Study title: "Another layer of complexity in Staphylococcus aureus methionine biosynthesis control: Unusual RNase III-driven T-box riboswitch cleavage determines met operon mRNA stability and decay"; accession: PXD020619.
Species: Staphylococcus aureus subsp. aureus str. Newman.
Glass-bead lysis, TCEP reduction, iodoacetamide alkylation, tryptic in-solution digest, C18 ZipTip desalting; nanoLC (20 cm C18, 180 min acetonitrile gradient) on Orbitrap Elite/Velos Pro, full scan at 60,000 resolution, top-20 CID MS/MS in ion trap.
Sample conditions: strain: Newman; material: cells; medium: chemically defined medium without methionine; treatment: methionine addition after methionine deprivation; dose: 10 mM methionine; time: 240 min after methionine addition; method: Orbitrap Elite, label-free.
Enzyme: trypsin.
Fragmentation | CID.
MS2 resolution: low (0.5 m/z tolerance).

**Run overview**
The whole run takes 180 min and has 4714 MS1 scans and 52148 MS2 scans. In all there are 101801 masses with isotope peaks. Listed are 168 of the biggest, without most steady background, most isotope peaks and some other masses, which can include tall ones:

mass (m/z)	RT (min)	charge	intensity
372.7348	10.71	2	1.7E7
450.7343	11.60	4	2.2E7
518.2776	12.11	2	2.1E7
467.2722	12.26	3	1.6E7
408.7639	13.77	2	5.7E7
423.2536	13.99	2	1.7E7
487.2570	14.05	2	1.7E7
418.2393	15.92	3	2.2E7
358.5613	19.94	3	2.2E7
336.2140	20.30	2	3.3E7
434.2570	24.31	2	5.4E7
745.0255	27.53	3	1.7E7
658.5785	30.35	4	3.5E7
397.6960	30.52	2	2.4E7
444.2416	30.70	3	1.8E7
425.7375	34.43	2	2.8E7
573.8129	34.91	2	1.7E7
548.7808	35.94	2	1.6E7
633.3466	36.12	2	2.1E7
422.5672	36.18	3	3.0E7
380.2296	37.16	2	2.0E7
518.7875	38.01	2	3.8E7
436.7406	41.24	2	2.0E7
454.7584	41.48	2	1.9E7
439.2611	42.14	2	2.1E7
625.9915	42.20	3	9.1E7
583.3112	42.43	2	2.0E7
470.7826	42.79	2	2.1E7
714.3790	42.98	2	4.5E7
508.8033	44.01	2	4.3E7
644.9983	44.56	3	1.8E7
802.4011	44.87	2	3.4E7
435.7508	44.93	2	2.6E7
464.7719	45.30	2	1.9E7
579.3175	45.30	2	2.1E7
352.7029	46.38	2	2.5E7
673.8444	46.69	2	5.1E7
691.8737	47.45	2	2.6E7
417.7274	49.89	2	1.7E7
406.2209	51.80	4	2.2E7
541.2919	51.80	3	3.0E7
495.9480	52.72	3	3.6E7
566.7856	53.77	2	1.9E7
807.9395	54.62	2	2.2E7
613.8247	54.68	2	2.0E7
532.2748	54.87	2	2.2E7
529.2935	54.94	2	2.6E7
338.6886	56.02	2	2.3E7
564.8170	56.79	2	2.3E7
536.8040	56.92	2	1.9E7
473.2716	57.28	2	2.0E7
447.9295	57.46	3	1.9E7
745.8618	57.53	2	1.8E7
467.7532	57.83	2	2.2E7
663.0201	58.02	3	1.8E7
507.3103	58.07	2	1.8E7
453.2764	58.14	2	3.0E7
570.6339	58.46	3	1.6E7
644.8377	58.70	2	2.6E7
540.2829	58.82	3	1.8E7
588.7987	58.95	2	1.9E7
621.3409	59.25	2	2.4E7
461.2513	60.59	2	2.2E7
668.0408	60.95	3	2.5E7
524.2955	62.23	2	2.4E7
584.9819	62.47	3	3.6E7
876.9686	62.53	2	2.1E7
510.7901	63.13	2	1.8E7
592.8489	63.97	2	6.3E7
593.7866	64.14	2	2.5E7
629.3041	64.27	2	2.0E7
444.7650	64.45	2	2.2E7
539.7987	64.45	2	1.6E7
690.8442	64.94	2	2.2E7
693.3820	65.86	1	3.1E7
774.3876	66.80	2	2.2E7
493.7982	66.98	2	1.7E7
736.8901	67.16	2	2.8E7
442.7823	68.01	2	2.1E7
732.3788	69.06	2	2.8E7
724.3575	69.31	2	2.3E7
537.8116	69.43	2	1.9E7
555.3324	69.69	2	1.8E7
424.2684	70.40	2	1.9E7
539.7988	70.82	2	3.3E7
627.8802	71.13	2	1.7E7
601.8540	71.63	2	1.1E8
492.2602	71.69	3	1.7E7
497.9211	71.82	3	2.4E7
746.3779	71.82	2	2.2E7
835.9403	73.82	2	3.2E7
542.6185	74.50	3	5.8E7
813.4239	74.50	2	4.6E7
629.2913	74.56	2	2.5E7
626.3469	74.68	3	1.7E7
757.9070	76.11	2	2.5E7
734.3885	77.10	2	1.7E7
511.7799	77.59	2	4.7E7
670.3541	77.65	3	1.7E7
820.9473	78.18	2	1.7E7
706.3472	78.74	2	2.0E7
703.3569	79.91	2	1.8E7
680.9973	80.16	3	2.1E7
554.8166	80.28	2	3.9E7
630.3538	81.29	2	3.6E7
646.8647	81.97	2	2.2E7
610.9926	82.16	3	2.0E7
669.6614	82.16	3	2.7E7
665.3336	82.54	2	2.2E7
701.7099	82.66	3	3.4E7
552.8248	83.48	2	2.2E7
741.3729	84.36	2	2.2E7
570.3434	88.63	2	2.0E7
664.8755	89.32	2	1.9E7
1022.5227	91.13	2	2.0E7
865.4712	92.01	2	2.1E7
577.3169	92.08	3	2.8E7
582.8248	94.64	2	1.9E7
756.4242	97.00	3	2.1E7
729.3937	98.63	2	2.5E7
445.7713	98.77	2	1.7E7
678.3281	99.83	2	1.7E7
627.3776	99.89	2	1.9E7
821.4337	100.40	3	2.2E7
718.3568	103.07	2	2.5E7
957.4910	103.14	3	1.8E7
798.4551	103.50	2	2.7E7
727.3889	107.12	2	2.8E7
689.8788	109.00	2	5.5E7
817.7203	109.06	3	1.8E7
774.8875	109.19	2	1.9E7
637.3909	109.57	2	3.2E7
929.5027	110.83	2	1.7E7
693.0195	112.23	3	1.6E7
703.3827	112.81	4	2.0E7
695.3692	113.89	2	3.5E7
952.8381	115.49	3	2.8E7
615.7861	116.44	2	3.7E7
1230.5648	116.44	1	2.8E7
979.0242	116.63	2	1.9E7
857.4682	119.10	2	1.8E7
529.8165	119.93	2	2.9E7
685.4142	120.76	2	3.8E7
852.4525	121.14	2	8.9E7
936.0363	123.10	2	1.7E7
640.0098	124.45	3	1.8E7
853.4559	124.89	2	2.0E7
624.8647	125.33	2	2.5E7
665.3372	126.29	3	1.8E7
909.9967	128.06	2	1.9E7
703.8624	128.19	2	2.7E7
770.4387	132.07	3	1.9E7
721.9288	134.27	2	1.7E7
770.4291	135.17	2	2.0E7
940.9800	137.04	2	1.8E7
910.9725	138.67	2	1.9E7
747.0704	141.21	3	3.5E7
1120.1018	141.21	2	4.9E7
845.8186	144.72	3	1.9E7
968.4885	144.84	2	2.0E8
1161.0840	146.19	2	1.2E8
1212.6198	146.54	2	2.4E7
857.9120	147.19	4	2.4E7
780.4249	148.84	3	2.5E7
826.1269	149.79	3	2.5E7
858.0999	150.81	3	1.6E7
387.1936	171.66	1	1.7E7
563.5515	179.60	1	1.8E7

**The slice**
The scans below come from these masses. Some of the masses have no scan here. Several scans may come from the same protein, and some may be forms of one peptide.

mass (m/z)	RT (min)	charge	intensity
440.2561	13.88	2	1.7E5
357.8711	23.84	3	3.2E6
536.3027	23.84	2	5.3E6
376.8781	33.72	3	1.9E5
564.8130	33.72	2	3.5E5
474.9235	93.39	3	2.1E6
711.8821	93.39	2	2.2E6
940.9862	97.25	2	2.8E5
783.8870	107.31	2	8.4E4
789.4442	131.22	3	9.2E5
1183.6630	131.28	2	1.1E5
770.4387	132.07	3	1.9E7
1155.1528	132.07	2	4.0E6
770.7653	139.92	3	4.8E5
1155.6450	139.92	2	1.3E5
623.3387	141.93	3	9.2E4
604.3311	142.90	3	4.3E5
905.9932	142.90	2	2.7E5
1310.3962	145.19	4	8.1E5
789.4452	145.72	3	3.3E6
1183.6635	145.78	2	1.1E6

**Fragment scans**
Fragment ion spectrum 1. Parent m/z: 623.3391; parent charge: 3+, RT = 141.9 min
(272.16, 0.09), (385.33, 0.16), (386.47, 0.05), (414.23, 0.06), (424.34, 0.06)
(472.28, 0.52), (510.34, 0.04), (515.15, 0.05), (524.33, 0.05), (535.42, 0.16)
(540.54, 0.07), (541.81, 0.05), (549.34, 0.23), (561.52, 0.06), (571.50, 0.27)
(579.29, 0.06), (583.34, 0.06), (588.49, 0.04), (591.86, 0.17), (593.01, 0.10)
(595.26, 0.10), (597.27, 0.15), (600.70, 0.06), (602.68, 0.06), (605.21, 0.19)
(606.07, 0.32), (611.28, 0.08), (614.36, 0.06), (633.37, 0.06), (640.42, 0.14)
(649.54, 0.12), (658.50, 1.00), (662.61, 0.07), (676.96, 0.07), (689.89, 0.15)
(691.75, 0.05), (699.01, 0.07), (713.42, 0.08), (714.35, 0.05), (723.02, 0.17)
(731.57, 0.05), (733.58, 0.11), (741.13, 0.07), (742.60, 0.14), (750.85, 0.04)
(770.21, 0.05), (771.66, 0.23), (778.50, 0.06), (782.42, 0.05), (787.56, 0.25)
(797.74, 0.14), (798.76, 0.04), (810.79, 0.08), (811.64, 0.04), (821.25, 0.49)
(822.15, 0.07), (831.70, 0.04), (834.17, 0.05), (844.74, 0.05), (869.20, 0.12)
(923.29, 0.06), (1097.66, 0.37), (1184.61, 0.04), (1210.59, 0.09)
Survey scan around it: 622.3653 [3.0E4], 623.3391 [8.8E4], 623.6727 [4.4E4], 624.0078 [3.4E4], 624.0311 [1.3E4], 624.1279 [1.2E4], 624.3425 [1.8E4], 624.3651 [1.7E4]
Marked peaks: y2 (272.16), y3 (385.33), y4 (472.28), y5 (571.50), y6 (658.50), y7 (771.66), y9(2+) (535.42), y12(2+) (723.02), y13(2+) (787.56), y14(2+) (869.20), b3 (424.34), b8 (1097.66), b8(2+) (549.34), b9 (1210.59), b9(2+) (606.07), b11(2+) (699.01), b12(2+) (742.60), b11-H2O(2+) (689.89), b12-H2O(2+) (733.58), b9-H2O(2+) or b9-NH3(2+) (597.27), y11(2+) or b10(2+) (649.54)
ID: MYEFLDK[Carbamidomethyl]LISVSLPR
Conf.: favoured

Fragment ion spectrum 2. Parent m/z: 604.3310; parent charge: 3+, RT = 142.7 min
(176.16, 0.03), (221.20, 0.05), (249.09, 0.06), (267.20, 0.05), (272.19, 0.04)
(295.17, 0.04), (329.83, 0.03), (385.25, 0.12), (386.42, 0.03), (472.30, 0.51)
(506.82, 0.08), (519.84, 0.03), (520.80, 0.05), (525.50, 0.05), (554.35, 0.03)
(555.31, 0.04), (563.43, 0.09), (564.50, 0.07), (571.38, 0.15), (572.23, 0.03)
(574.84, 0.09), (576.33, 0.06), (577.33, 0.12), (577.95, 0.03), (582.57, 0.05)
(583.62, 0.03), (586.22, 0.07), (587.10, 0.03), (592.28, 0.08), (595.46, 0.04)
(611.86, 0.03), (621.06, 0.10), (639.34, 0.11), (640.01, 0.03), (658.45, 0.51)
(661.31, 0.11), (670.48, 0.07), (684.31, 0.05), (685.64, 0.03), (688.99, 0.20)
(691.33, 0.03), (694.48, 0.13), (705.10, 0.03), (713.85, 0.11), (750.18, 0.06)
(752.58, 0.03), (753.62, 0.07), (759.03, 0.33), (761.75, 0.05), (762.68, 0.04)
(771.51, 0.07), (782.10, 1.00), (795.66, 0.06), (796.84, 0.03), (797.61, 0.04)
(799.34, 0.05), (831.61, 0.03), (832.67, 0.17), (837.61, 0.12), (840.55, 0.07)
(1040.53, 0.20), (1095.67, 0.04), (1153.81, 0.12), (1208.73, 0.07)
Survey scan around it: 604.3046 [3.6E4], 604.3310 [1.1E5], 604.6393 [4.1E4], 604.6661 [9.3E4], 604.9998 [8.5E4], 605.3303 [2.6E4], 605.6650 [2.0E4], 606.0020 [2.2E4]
Marked peaks: y2 (272.19), y3 (385.25), y4 (472.30), y5 (571.38), y6 (658.45), y6(2+) (329.83), y7 (771.51), y9(2+) (506.82), y12(2+) (694.48), y13(2+) (759.03), y14(2+) (840.55), b2 (295.17), b5 (684.31), b6 (799.34), b8 (1040.53), b8(2+) (520.80), b9 (1153.81), b9(2+) (577.33), b11(2+) (670.48), b12(2+) (713.85), y5-NH3 (554.35), b11-H2O(2+) (661.31), a2 (267.20), y11(2+) or b10(2+) (621.06), y5 iso1 (572.23)
ID: MYEFLDKLISVSLPR
Conf.: secure

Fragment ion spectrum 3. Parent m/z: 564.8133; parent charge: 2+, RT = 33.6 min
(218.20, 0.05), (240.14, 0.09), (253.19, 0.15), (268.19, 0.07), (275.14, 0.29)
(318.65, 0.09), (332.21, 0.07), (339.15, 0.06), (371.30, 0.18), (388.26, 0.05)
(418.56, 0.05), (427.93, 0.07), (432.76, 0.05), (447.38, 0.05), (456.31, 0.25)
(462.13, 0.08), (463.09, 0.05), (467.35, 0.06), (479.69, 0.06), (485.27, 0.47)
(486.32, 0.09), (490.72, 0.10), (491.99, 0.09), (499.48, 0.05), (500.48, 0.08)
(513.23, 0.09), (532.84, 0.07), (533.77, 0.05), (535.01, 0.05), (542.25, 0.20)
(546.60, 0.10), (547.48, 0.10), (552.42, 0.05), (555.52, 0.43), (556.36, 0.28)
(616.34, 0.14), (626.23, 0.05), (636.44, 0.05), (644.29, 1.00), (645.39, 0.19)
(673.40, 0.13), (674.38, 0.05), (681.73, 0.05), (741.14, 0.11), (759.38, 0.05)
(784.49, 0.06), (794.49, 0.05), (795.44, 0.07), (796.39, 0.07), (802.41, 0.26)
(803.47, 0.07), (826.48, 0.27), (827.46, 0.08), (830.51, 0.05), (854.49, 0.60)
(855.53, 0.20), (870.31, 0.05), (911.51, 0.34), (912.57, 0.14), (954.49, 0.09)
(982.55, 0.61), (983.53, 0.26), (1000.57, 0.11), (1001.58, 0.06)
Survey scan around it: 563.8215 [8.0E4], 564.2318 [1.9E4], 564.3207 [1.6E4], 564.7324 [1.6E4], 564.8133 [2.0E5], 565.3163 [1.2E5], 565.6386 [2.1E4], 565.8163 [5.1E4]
Marked peaks: y2 (218.20), y3 (275.14), y4 (388.26), y5 (485.27), y6 (616.34), y7 (673.40), y8 (802.41), b3 (456.31), b4 (513.23), b5 (644.29), b7 (854.49), b8 (911.51), b9 (982.55), b9(2+) (491.99), y8-H2O (784.49), b5-H2O (626.23), a7 (826.48), a9 (954.49), b6(2+) or y4-NH3 (371.30), parent-H2O(2+) (555.52), y5 iso1 (486.32), b5 iso1 (645.39), y7 iso1 (674.38), y8 iso1 (803.47), b7 iso1 (855.53), b8 iso1 (912.57), b9 iso1 (983.53)
ID: [Carbamidomethyl]-LREGMPIGAK
Conf.: probable

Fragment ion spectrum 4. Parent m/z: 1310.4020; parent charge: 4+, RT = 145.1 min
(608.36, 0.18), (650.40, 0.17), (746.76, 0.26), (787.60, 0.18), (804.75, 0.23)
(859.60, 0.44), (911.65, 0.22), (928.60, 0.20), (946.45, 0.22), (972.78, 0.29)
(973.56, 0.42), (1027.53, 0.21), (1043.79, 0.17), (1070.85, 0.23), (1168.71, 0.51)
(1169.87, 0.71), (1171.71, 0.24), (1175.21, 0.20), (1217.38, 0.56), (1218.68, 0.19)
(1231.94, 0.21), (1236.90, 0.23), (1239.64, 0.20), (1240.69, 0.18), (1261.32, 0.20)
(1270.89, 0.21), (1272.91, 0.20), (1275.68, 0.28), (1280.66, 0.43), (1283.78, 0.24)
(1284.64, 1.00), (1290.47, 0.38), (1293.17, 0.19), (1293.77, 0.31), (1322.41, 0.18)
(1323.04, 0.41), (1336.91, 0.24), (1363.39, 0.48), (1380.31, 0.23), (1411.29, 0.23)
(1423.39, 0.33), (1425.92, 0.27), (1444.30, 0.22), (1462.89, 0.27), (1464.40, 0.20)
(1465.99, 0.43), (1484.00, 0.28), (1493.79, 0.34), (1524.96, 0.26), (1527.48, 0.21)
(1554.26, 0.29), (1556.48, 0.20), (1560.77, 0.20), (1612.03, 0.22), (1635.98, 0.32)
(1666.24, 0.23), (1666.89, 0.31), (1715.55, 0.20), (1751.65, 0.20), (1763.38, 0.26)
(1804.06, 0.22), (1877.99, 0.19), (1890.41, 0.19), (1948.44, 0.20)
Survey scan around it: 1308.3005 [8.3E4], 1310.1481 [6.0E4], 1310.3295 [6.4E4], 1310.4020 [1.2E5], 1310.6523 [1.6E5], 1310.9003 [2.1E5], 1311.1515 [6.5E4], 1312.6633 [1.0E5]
Marked peaks: none made
ID: unknown

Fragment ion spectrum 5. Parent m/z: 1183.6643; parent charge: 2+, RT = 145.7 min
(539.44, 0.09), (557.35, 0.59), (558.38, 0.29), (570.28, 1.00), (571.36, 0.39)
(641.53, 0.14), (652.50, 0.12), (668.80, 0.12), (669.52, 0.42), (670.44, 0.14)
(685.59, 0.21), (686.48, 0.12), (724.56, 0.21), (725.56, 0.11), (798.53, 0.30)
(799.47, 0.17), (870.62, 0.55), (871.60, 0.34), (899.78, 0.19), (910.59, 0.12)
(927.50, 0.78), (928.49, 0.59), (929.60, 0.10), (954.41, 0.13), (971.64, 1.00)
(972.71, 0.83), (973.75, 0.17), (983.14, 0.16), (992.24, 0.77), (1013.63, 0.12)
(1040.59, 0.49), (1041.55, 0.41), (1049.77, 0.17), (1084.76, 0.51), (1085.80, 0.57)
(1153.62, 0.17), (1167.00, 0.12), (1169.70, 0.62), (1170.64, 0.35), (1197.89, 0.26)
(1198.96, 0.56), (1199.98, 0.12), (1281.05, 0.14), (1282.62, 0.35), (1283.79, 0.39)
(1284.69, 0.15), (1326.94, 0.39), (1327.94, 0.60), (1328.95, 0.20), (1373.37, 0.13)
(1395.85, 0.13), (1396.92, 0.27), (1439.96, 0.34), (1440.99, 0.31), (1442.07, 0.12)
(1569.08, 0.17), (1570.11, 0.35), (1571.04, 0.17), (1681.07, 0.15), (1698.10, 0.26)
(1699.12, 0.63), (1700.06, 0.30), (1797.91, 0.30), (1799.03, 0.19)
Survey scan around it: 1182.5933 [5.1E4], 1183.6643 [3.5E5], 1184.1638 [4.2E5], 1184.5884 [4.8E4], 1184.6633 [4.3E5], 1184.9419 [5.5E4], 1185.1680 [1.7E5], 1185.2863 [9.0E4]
Marked peaks: y5 (557.35), y6 (685.59), y8 (870.62), y9 (971.64), y10 (1084.76), y11 (1197.89), y12 (1326.94), y13 (1439.96), y14 (1569.08), y15 (1698.10), b5 (570.28), b6 (669.52), b7 (798.53), b8 (927.50), b9 (1040.59), b10 (1169.70), b11 (1282.62), b12 (1395.85), y5-H2O (539.44), y15-NH3 (1681.07), b6-NH3 (652.50), b8-NH3 (910.59), y5 iso1 (558.38), b5 iso1 (571.36), b6 iso1 (670.44), y6 iso1 (686.48), b7 iso1 (799.47), y8 iso1 (871.60), b8 iso1 (928.49), b9 iso1 (1041.55), b10 iso1 (1170.64), y13 iso1 (1440.99)
ID: [Carbamidomethyl]-VLDNAVEELELITGQKPLVTK
Conf.: favoured

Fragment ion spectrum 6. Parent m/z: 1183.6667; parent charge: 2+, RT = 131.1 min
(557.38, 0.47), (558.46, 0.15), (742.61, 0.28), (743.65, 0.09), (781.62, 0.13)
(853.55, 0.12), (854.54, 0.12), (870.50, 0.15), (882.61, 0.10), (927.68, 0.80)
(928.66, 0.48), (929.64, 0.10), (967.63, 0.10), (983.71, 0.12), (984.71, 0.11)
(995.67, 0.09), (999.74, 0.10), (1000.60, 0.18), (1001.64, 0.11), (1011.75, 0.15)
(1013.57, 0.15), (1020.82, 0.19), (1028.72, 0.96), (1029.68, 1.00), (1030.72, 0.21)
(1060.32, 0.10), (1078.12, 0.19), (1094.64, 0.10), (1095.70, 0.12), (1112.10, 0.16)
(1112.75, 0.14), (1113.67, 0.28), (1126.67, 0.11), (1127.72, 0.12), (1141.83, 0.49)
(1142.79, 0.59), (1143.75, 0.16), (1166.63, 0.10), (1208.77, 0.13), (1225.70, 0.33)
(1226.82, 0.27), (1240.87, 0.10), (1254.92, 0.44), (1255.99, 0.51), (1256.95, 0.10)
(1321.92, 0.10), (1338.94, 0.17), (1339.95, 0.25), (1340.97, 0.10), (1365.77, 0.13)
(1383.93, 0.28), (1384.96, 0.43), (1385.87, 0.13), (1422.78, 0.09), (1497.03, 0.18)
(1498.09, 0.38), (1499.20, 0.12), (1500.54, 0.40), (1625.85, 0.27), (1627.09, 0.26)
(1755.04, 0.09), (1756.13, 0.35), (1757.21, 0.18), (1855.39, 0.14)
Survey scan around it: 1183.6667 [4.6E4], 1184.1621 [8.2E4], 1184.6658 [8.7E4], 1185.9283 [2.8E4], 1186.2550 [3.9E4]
Marked peaks: y5 (557.38), y6 (742.61), y8 (927.68), y9 (1028.72), y10 (1141.83), y11 (1254.92), y12 (1383.93), y13 (1497.03), y15 (1755.04), b8 (870.50), b9 (983.71), b10 (1112.75), b11 (1225.70), b12 (1338.94), b19(2+) (1060.32), b8-NH3 (853.55), b10-H2O (1094.64), b10-NH3 (1095.70), b11-NH3 (1208.77), b13-NH3 (1422.78), y5 iso1 (558.46), y6 iso1 (743.65), y8 iso1 (928.66), b11 iso1 (1226.82)
ID: VLDNAVEELELITGQK[Carbamidomethyl]PLVTK
Conf.: probable

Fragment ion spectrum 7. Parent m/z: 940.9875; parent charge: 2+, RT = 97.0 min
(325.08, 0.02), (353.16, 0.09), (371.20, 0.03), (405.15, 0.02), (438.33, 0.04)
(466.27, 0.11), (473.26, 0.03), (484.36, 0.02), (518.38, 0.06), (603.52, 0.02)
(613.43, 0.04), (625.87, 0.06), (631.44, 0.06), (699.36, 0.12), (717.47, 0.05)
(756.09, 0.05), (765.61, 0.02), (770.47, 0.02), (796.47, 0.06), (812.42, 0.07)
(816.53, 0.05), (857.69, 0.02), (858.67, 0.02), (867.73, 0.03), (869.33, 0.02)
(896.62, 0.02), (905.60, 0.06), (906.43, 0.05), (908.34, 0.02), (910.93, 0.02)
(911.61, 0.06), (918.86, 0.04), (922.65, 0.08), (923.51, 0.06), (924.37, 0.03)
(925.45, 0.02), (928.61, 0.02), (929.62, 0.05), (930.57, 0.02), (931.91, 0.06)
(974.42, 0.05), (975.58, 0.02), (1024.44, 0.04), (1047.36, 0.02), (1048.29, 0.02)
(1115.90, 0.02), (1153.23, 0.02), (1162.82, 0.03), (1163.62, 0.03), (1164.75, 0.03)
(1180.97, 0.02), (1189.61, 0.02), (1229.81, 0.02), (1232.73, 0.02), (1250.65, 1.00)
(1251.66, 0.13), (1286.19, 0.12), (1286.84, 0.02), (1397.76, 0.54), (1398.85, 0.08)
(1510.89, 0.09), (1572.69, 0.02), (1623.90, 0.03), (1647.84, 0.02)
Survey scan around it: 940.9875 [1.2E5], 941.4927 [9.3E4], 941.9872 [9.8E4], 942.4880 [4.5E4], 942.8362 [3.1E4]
Marked peaks: y4 (518.38), y6 (796.47), y7 (911.61), y8 (1024.44), y10 (1250.65), y10(2+) (625.87), y11 (1397.76), y11(2+) (699.36), y12 (1510.89), y12(2+) (756.09), y13 (1623.90), y13(2+) (812.42), b3 (371.20), b4 (484.36), b5 (631.44), b13 (1647.84), y10-H2O (1232.73), b3-H2O (353.16), b4-H2O (466.27), b5-H2O (613.43), y10 iso1 (1251.66), y11 iso1 (1398.85)
ID: EQLIFPEIDYDK[Carbamidomethyl]VSK
Conf.: favoured

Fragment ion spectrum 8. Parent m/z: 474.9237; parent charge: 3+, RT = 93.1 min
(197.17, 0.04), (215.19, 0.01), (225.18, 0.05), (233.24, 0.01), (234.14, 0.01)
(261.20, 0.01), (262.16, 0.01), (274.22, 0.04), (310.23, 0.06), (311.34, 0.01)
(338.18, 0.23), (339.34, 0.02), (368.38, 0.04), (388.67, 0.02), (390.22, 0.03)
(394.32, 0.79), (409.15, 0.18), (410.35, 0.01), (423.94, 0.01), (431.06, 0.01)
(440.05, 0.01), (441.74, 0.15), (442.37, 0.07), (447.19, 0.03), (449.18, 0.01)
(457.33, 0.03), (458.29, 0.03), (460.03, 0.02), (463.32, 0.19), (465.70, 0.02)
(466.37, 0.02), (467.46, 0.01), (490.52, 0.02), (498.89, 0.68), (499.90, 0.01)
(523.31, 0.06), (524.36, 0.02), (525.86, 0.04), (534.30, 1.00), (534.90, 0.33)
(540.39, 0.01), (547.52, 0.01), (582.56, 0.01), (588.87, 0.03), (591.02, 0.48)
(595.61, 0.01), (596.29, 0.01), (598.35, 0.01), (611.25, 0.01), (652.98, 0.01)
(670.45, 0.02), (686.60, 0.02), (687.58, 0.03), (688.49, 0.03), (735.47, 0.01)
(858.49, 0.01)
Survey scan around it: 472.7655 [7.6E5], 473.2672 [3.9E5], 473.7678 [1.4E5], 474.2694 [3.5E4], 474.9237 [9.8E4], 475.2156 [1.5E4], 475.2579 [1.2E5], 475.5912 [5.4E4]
Marked peaks: y4(2+) (274.22), y6(2+) (368.38), y7(2+) (441.74), y8(2+) (498.89), y9(2+) (534.30), y10(2+) (591.02), y10(3+) (394.32), b2-H2O (225.18), b3-H2O (338.18), b4-H2O (409.15), b5-H2O (523.31), b5-H2O iso1 (524.36)
ID: ELLANFGMPFRK
Conf.: secure

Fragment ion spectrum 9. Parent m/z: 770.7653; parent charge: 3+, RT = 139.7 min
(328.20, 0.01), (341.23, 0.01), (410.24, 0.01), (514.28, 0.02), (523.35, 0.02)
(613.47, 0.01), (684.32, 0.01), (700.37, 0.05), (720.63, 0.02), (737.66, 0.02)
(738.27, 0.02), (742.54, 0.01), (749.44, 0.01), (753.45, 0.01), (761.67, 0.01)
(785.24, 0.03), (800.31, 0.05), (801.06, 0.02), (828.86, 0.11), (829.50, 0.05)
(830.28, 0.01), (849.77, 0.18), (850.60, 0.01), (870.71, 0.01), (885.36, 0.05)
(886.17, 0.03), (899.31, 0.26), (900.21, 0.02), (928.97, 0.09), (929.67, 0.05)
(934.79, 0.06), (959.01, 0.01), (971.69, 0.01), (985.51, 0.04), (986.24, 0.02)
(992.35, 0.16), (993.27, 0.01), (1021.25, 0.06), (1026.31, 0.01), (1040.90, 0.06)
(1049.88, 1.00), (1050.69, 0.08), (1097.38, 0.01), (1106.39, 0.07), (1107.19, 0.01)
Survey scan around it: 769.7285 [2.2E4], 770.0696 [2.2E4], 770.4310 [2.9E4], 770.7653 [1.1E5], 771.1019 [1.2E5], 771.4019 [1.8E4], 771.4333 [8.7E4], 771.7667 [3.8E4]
Marked peaks: y14(2+) (785.24), y15(2+) (849.77), y16(2+) (899.31), y17(2+) (934.79), y18(2+) (992.35), y19(2+) (1049.88), y19(3+) (700.37), y20(2+) (1106.39)
ID: VLDN[Deamidated]AVEELELITGQKPLVTK
Conf.: probable

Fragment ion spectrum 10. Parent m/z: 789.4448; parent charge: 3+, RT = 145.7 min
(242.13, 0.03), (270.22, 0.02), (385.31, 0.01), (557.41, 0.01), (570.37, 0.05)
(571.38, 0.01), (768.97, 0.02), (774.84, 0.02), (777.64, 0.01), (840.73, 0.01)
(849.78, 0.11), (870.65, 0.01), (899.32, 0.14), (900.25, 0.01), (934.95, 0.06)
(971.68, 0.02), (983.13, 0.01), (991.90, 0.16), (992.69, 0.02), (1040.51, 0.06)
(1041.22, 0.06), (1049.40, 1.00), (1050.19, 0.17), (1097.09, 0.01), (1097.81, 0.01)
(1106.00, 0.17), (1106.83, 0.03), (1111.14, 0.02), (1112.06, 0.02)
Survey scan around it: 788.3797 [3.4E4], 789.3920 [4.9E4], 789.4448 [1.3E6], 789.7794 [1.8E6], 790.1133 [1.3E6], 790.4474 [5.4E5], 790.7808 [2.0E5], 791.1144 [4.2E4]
Relative to scan 9, this peptide measures about 56.04 Da heavier. Recurring here: that scan's y15(2+), y16(2+), y17(2+), y18(2+), y19(2+) and y20(2+).
Marked peaks: y5 (557.41), y8 (870.65), y9 (971.68), y15(2+) (849.78), y16(2+) (899.32), y17(2+) (934.95), y18(2+) (991.90), y19(2+) (1049.40), y20(2+) (1106.00), b2 (270.22), b3 (385.31), b5 (570.37), b9 (1040.51), a2 (242.13), b5 iso1 (571.38)
ID: [Carbamidomethyl]-VLDNAVEELELITGQKPLVTK
Conf.: probable

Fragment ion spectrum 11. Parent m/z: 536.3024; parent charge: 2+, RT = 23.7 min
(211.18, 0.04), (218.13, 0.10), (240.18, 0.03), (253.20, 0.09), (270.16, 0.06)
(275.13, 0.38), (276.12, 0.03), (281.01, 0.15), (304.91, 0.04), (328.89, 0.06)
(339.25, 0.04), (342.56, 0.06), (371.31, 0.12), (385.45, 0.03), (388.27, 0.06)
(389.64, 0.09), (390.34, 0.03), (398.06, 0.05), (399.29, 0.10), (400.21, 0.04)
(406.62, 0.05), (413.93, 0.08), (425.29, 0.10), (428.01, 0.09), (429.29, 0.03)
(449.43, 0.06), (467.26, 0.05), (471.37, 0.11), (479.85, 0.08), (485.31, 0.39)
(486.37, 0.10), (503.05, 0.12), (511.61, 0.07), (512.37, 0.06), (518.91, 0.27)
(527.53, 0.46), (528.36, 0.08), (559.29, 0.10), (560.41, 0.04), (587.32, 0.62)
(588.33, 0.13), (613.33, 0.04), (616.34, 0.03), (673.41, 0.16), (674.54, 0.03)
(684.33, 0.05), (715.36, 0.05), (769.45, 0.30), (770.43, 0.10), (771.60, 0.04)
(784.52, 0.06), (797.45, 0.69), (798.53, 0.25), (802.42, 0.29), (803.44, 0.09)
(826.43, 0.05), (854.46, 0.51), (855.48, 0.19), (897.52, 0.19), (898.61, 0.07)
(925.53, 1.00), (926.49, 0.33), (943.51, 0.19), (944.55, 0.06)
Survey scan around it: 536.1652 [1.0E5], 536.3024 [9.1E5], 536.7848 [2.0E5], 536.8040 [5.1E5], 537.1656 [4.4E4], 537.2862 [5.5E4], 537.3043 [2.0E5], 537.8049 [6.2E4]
Compared with scan 3, the neutral mass is about 57.02 Da lighter. Recurring here: that scan's y2, y3, y4, y5, y6, y7 and y8. Moved by the same mass: scan 3's b3 to 399.29, b5 to 587.32, b7 to 797.45, b8 to 854.46, b9 to 925.53.
Marked peaks: y2 (218.13), y3 (275.13), y4 (388.27), y5 (485.31), y6 (616.34), y7 (673.41), y8 (802.42), y9(2+) (479.85), b2 (270.16), b3 (399.29), b5 (587.32), b6 (684.33), b7 (797.45), b8 (854.46), b9 (925.53), y5-H2O (467.26), b2-NH3 (253.20), a5 (559.29), a8 (826.43), a9 (897.52), a3 or y4-NH3 (371.31), parent-H2O(2+) (527.53), b3 iso1 (400.21), y5 iso1 (486.37), b5 iso1 (588.33), y7 iso1 (674.54), b7 iso1 (798.53), y8 iso1 (803.44), b8 iso1 (855.48), b9 iso1 (926.49)
ID: LREGMPIGAK
Conf.: secure

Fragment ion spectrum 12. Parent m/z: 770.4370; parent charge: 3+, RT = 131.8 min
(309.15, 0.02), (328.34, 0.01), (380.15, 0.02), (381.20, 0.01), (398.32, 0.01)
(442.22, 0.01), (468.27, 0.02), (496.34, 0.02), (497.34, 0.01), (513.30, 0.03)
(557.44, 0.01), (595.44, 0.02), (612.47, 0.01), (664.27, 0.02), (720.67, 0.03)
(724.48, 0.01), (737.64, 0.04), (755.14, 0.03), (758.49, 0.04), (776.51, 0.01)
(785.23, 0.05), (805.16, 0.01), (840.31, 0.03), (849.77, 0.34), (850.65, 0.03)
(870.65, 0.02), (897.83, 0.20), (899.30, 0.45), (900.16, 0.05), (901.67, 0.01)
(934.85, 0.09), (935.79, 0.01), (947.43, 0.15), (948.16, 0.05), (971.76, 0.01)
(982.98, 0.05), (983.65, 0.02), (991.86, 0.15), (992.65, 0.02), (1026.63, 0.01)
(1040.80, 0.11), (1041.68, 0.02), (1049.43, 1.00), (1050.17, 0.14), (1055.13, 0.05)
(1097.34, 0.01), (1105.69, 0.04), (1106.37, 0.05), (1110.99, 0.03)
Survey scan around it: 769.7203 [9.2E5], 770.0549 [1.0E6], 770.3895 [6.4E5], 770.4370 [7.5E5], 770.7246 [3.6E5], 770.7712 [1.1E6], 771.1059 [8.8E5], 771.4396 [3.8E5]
Compared with scan 10, this peptide measures about 57.02 Da lighter. Recurring here: scan 10's y15(2+), y16(2+), y17(2+), y18(2+), y19(2+) and y20(2+). Moved by the same mass: that scan's b5 to 513.30, b9 to 983.65.
Marked peaks: y14(2+) (785.23), y15(2+) (849.77), y16(2+) (899.30), y17(2+) (934.85), y18(2+) (991.86), y19(2+) (1049.43), y20(2+) (1105.69), y20(3+) (737.64), b5 (513.30), b9 (983.65), b5-NH3 (496.34), b6-NH3 (595.44)
ID: VLDNAVEELELITGQKPLVTK
Conf.: secure

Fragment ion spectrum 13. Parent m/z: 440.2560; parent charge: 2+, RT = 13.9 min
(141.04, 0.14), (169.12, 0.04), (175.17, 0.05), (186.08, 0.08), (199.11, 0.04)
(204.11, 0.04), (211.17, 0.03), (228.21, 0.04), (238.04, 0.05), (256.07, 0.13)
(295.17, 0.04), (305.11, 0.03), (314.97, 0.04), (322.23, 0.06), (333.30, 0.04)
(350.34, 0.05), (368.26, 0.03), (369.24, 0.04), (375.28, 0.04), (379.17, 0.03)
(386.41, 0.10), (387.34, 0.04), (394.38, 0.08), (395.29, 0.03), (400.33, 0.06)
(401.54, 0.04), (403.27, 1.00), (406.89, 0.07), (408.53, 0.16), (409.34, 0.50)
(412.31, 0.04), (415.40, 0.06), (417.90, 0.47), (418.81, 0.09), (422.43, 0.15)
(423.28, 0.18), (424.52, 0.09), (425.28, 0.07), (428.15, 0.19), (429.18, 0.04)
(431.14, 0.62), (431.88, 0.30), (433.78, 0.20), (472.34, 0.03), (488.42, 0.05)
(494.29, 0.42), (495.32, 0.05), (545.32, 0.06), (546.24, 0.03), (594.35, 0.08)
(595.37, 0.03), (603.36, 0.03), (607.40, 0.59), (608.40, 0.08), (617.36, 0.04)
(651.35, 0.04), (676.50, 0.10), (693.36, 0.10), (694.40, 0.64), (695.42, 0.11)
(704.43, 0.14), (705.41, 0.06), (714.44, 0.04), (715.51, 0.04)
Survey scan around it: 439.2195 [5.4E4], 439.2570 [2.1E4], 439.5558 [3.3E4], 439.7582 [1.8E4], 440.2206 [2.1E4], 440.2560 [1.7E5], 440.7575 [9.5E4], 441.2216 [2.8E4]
Marked peaks: y1 (175.17), y2 (322.23), y3 (423.28), y4 (494.29), y5 (607.40), y6 (694.40), b1 (186.08), b3 (386.41), y6-H2O (676.50), b2-NH3 (256.07), b3-H2O (368.26), b3-NH3 (369.24), parent-H2O(2+) (431.14), y4 iso1 (495.32), y5 iso1 (608.40), y6 iso1 (695.42)
ID: [Carbamidomethyl]-KSIATFR
Conf.: favoured
Other contenders: K[Carbamidomethyl]SIATFR (outside chance)
Localization is not certain.

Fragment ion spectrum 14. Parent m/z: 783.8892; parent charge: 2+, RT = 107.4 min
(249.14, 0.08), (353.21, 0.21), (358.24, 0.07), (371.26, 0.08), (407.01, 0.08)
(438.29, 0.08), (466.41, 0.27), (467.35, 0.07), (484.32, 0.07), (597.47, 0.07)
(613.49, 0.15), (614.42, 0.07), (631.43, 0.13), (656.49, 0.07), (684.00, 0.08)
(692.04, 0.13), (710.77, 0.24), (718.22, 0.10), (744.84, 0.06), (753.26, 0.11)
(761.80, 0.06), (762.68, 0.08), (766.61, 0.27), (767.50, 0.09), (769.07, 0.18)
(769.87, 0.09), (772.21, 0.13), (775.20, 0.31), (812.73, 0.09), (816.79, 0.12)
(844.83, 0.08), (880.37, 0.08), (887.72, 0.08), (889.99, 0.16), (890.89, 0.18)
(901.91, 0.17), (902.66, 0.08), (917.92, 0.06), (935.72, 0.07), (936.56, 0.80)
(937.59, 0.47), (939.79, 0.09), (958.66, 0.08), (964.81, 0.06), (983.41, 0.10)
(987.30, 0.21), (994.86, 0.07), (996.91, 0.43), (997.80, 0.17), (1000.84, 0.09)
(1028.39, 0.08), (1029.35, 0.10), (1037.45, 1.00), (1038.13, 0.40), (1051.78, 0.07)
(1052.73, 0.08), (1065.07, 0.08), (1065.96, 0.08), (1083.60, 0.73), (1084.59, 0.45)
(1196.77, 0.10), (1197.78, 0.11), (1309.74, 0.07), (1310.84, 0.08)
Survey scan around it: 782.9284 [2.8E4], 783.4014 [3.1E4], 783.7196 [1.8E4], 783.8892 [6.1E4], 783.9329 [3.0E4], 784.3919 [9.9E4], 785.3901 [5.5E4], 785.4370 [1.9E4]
Marked peaks: y4 (597.47), y7 (936.56), y8 (1083.60), y9 (1196.77), y10 (1309.74), b3 (371.26), b4 (484.32), b5 (631.43), b3-H2O (353.21), b4-H2O (466.41), b5-H2O (613.49), parent-H2O(2+) (775.20), y7 iso1 (937.59), y8 iso1 (1084.59)
ID: EQLIFPEID[Carbamidomethyl]YDK
Conf.: uncertain
Other contenders: EQLIFPEIDYD[Carbamidomethyl]K (outside chance); EQLIFPEIDYDK[Carbamidomethyl] (outside chance)
Localization is not certain.

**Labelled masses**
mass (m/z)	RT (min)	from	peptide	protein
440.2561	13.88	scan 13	[Carbamidomethyl]-KSIATFR (site uncertain)	rplE
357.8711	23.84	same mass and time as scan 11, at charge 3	LREGMPIGAK	rplE
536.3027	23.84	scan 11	LREGMPIGAK	rplE
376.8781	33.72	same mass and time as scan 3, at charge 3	[Carbamidomethyl]-LREGMPIGAK	rplE
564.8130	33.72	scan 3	[Carbamidomethyl]-LREGMPIGAK	rplE
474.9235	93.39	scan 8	ELLANFGMPFRK	rplE
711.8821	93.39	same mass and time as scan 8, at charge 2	ELLANFGMPFRK	rplE
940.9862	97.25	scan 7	EQLIFPEIDYDK[Carbamidomethyl]VSK (uncertain)	rplE, if the peptide is right
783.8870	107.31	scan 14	EQLIFPEID[Carbamidomethyl]YDK (only a guess)	rplE, if the peptide is right
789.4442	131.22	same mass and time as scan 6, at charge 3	VLDNAVEELELITGQK[Carbamidomethyl]PLVTK	rplE
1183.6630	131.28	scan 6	VLDNAVEELELITGQK[Carbamidomethyl]PLVTK	rplE
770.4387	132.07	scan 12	VLDNAVEELELITGQKPLVTK	rplE
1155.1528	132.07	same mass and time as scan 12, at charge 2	VLDNAVEELELITGQKPLVTK	rplE
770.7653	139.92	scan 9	VLDN[Deamidated]AVEELELITGQKPLVTK	rplE
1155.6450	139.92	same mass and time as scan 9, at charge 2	VLDN[Deamidated]AVEELELITGQKPLVTK	rplE
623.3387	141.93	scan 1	MYEFLDK[Carbamidomethyl]LISVSLPR (uncertain)	rplE, if the peptide is right
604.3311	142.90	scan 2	MYEFLDKLISVSLPR	rplE
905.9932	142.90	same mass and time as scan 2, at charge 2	MYEFLDKLISVSLPR	rplE
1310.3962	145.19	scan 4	unassigned	-
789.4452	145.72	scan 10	[Carbamidomethyl]-VLDNAVEELELITGQKPLVTK	rplE
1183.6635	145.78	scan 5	[Carbamidomethyl]-VLDNAVEELELITGQKPLVTK (uncertain)	rplE, if the peptide is right

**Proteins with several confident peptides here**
- Scans 2, 3, 6, 8, 9, 10, 11, 12 and 13: 5 peptides of Large ribosomal subunit protein uL5 (rplE, A6QJ80). These scans cover residues 49-69, 72-88, 96-110 and 168-179 of its 179 residues. Scans 1, 5, 7 and 14 may belong here too.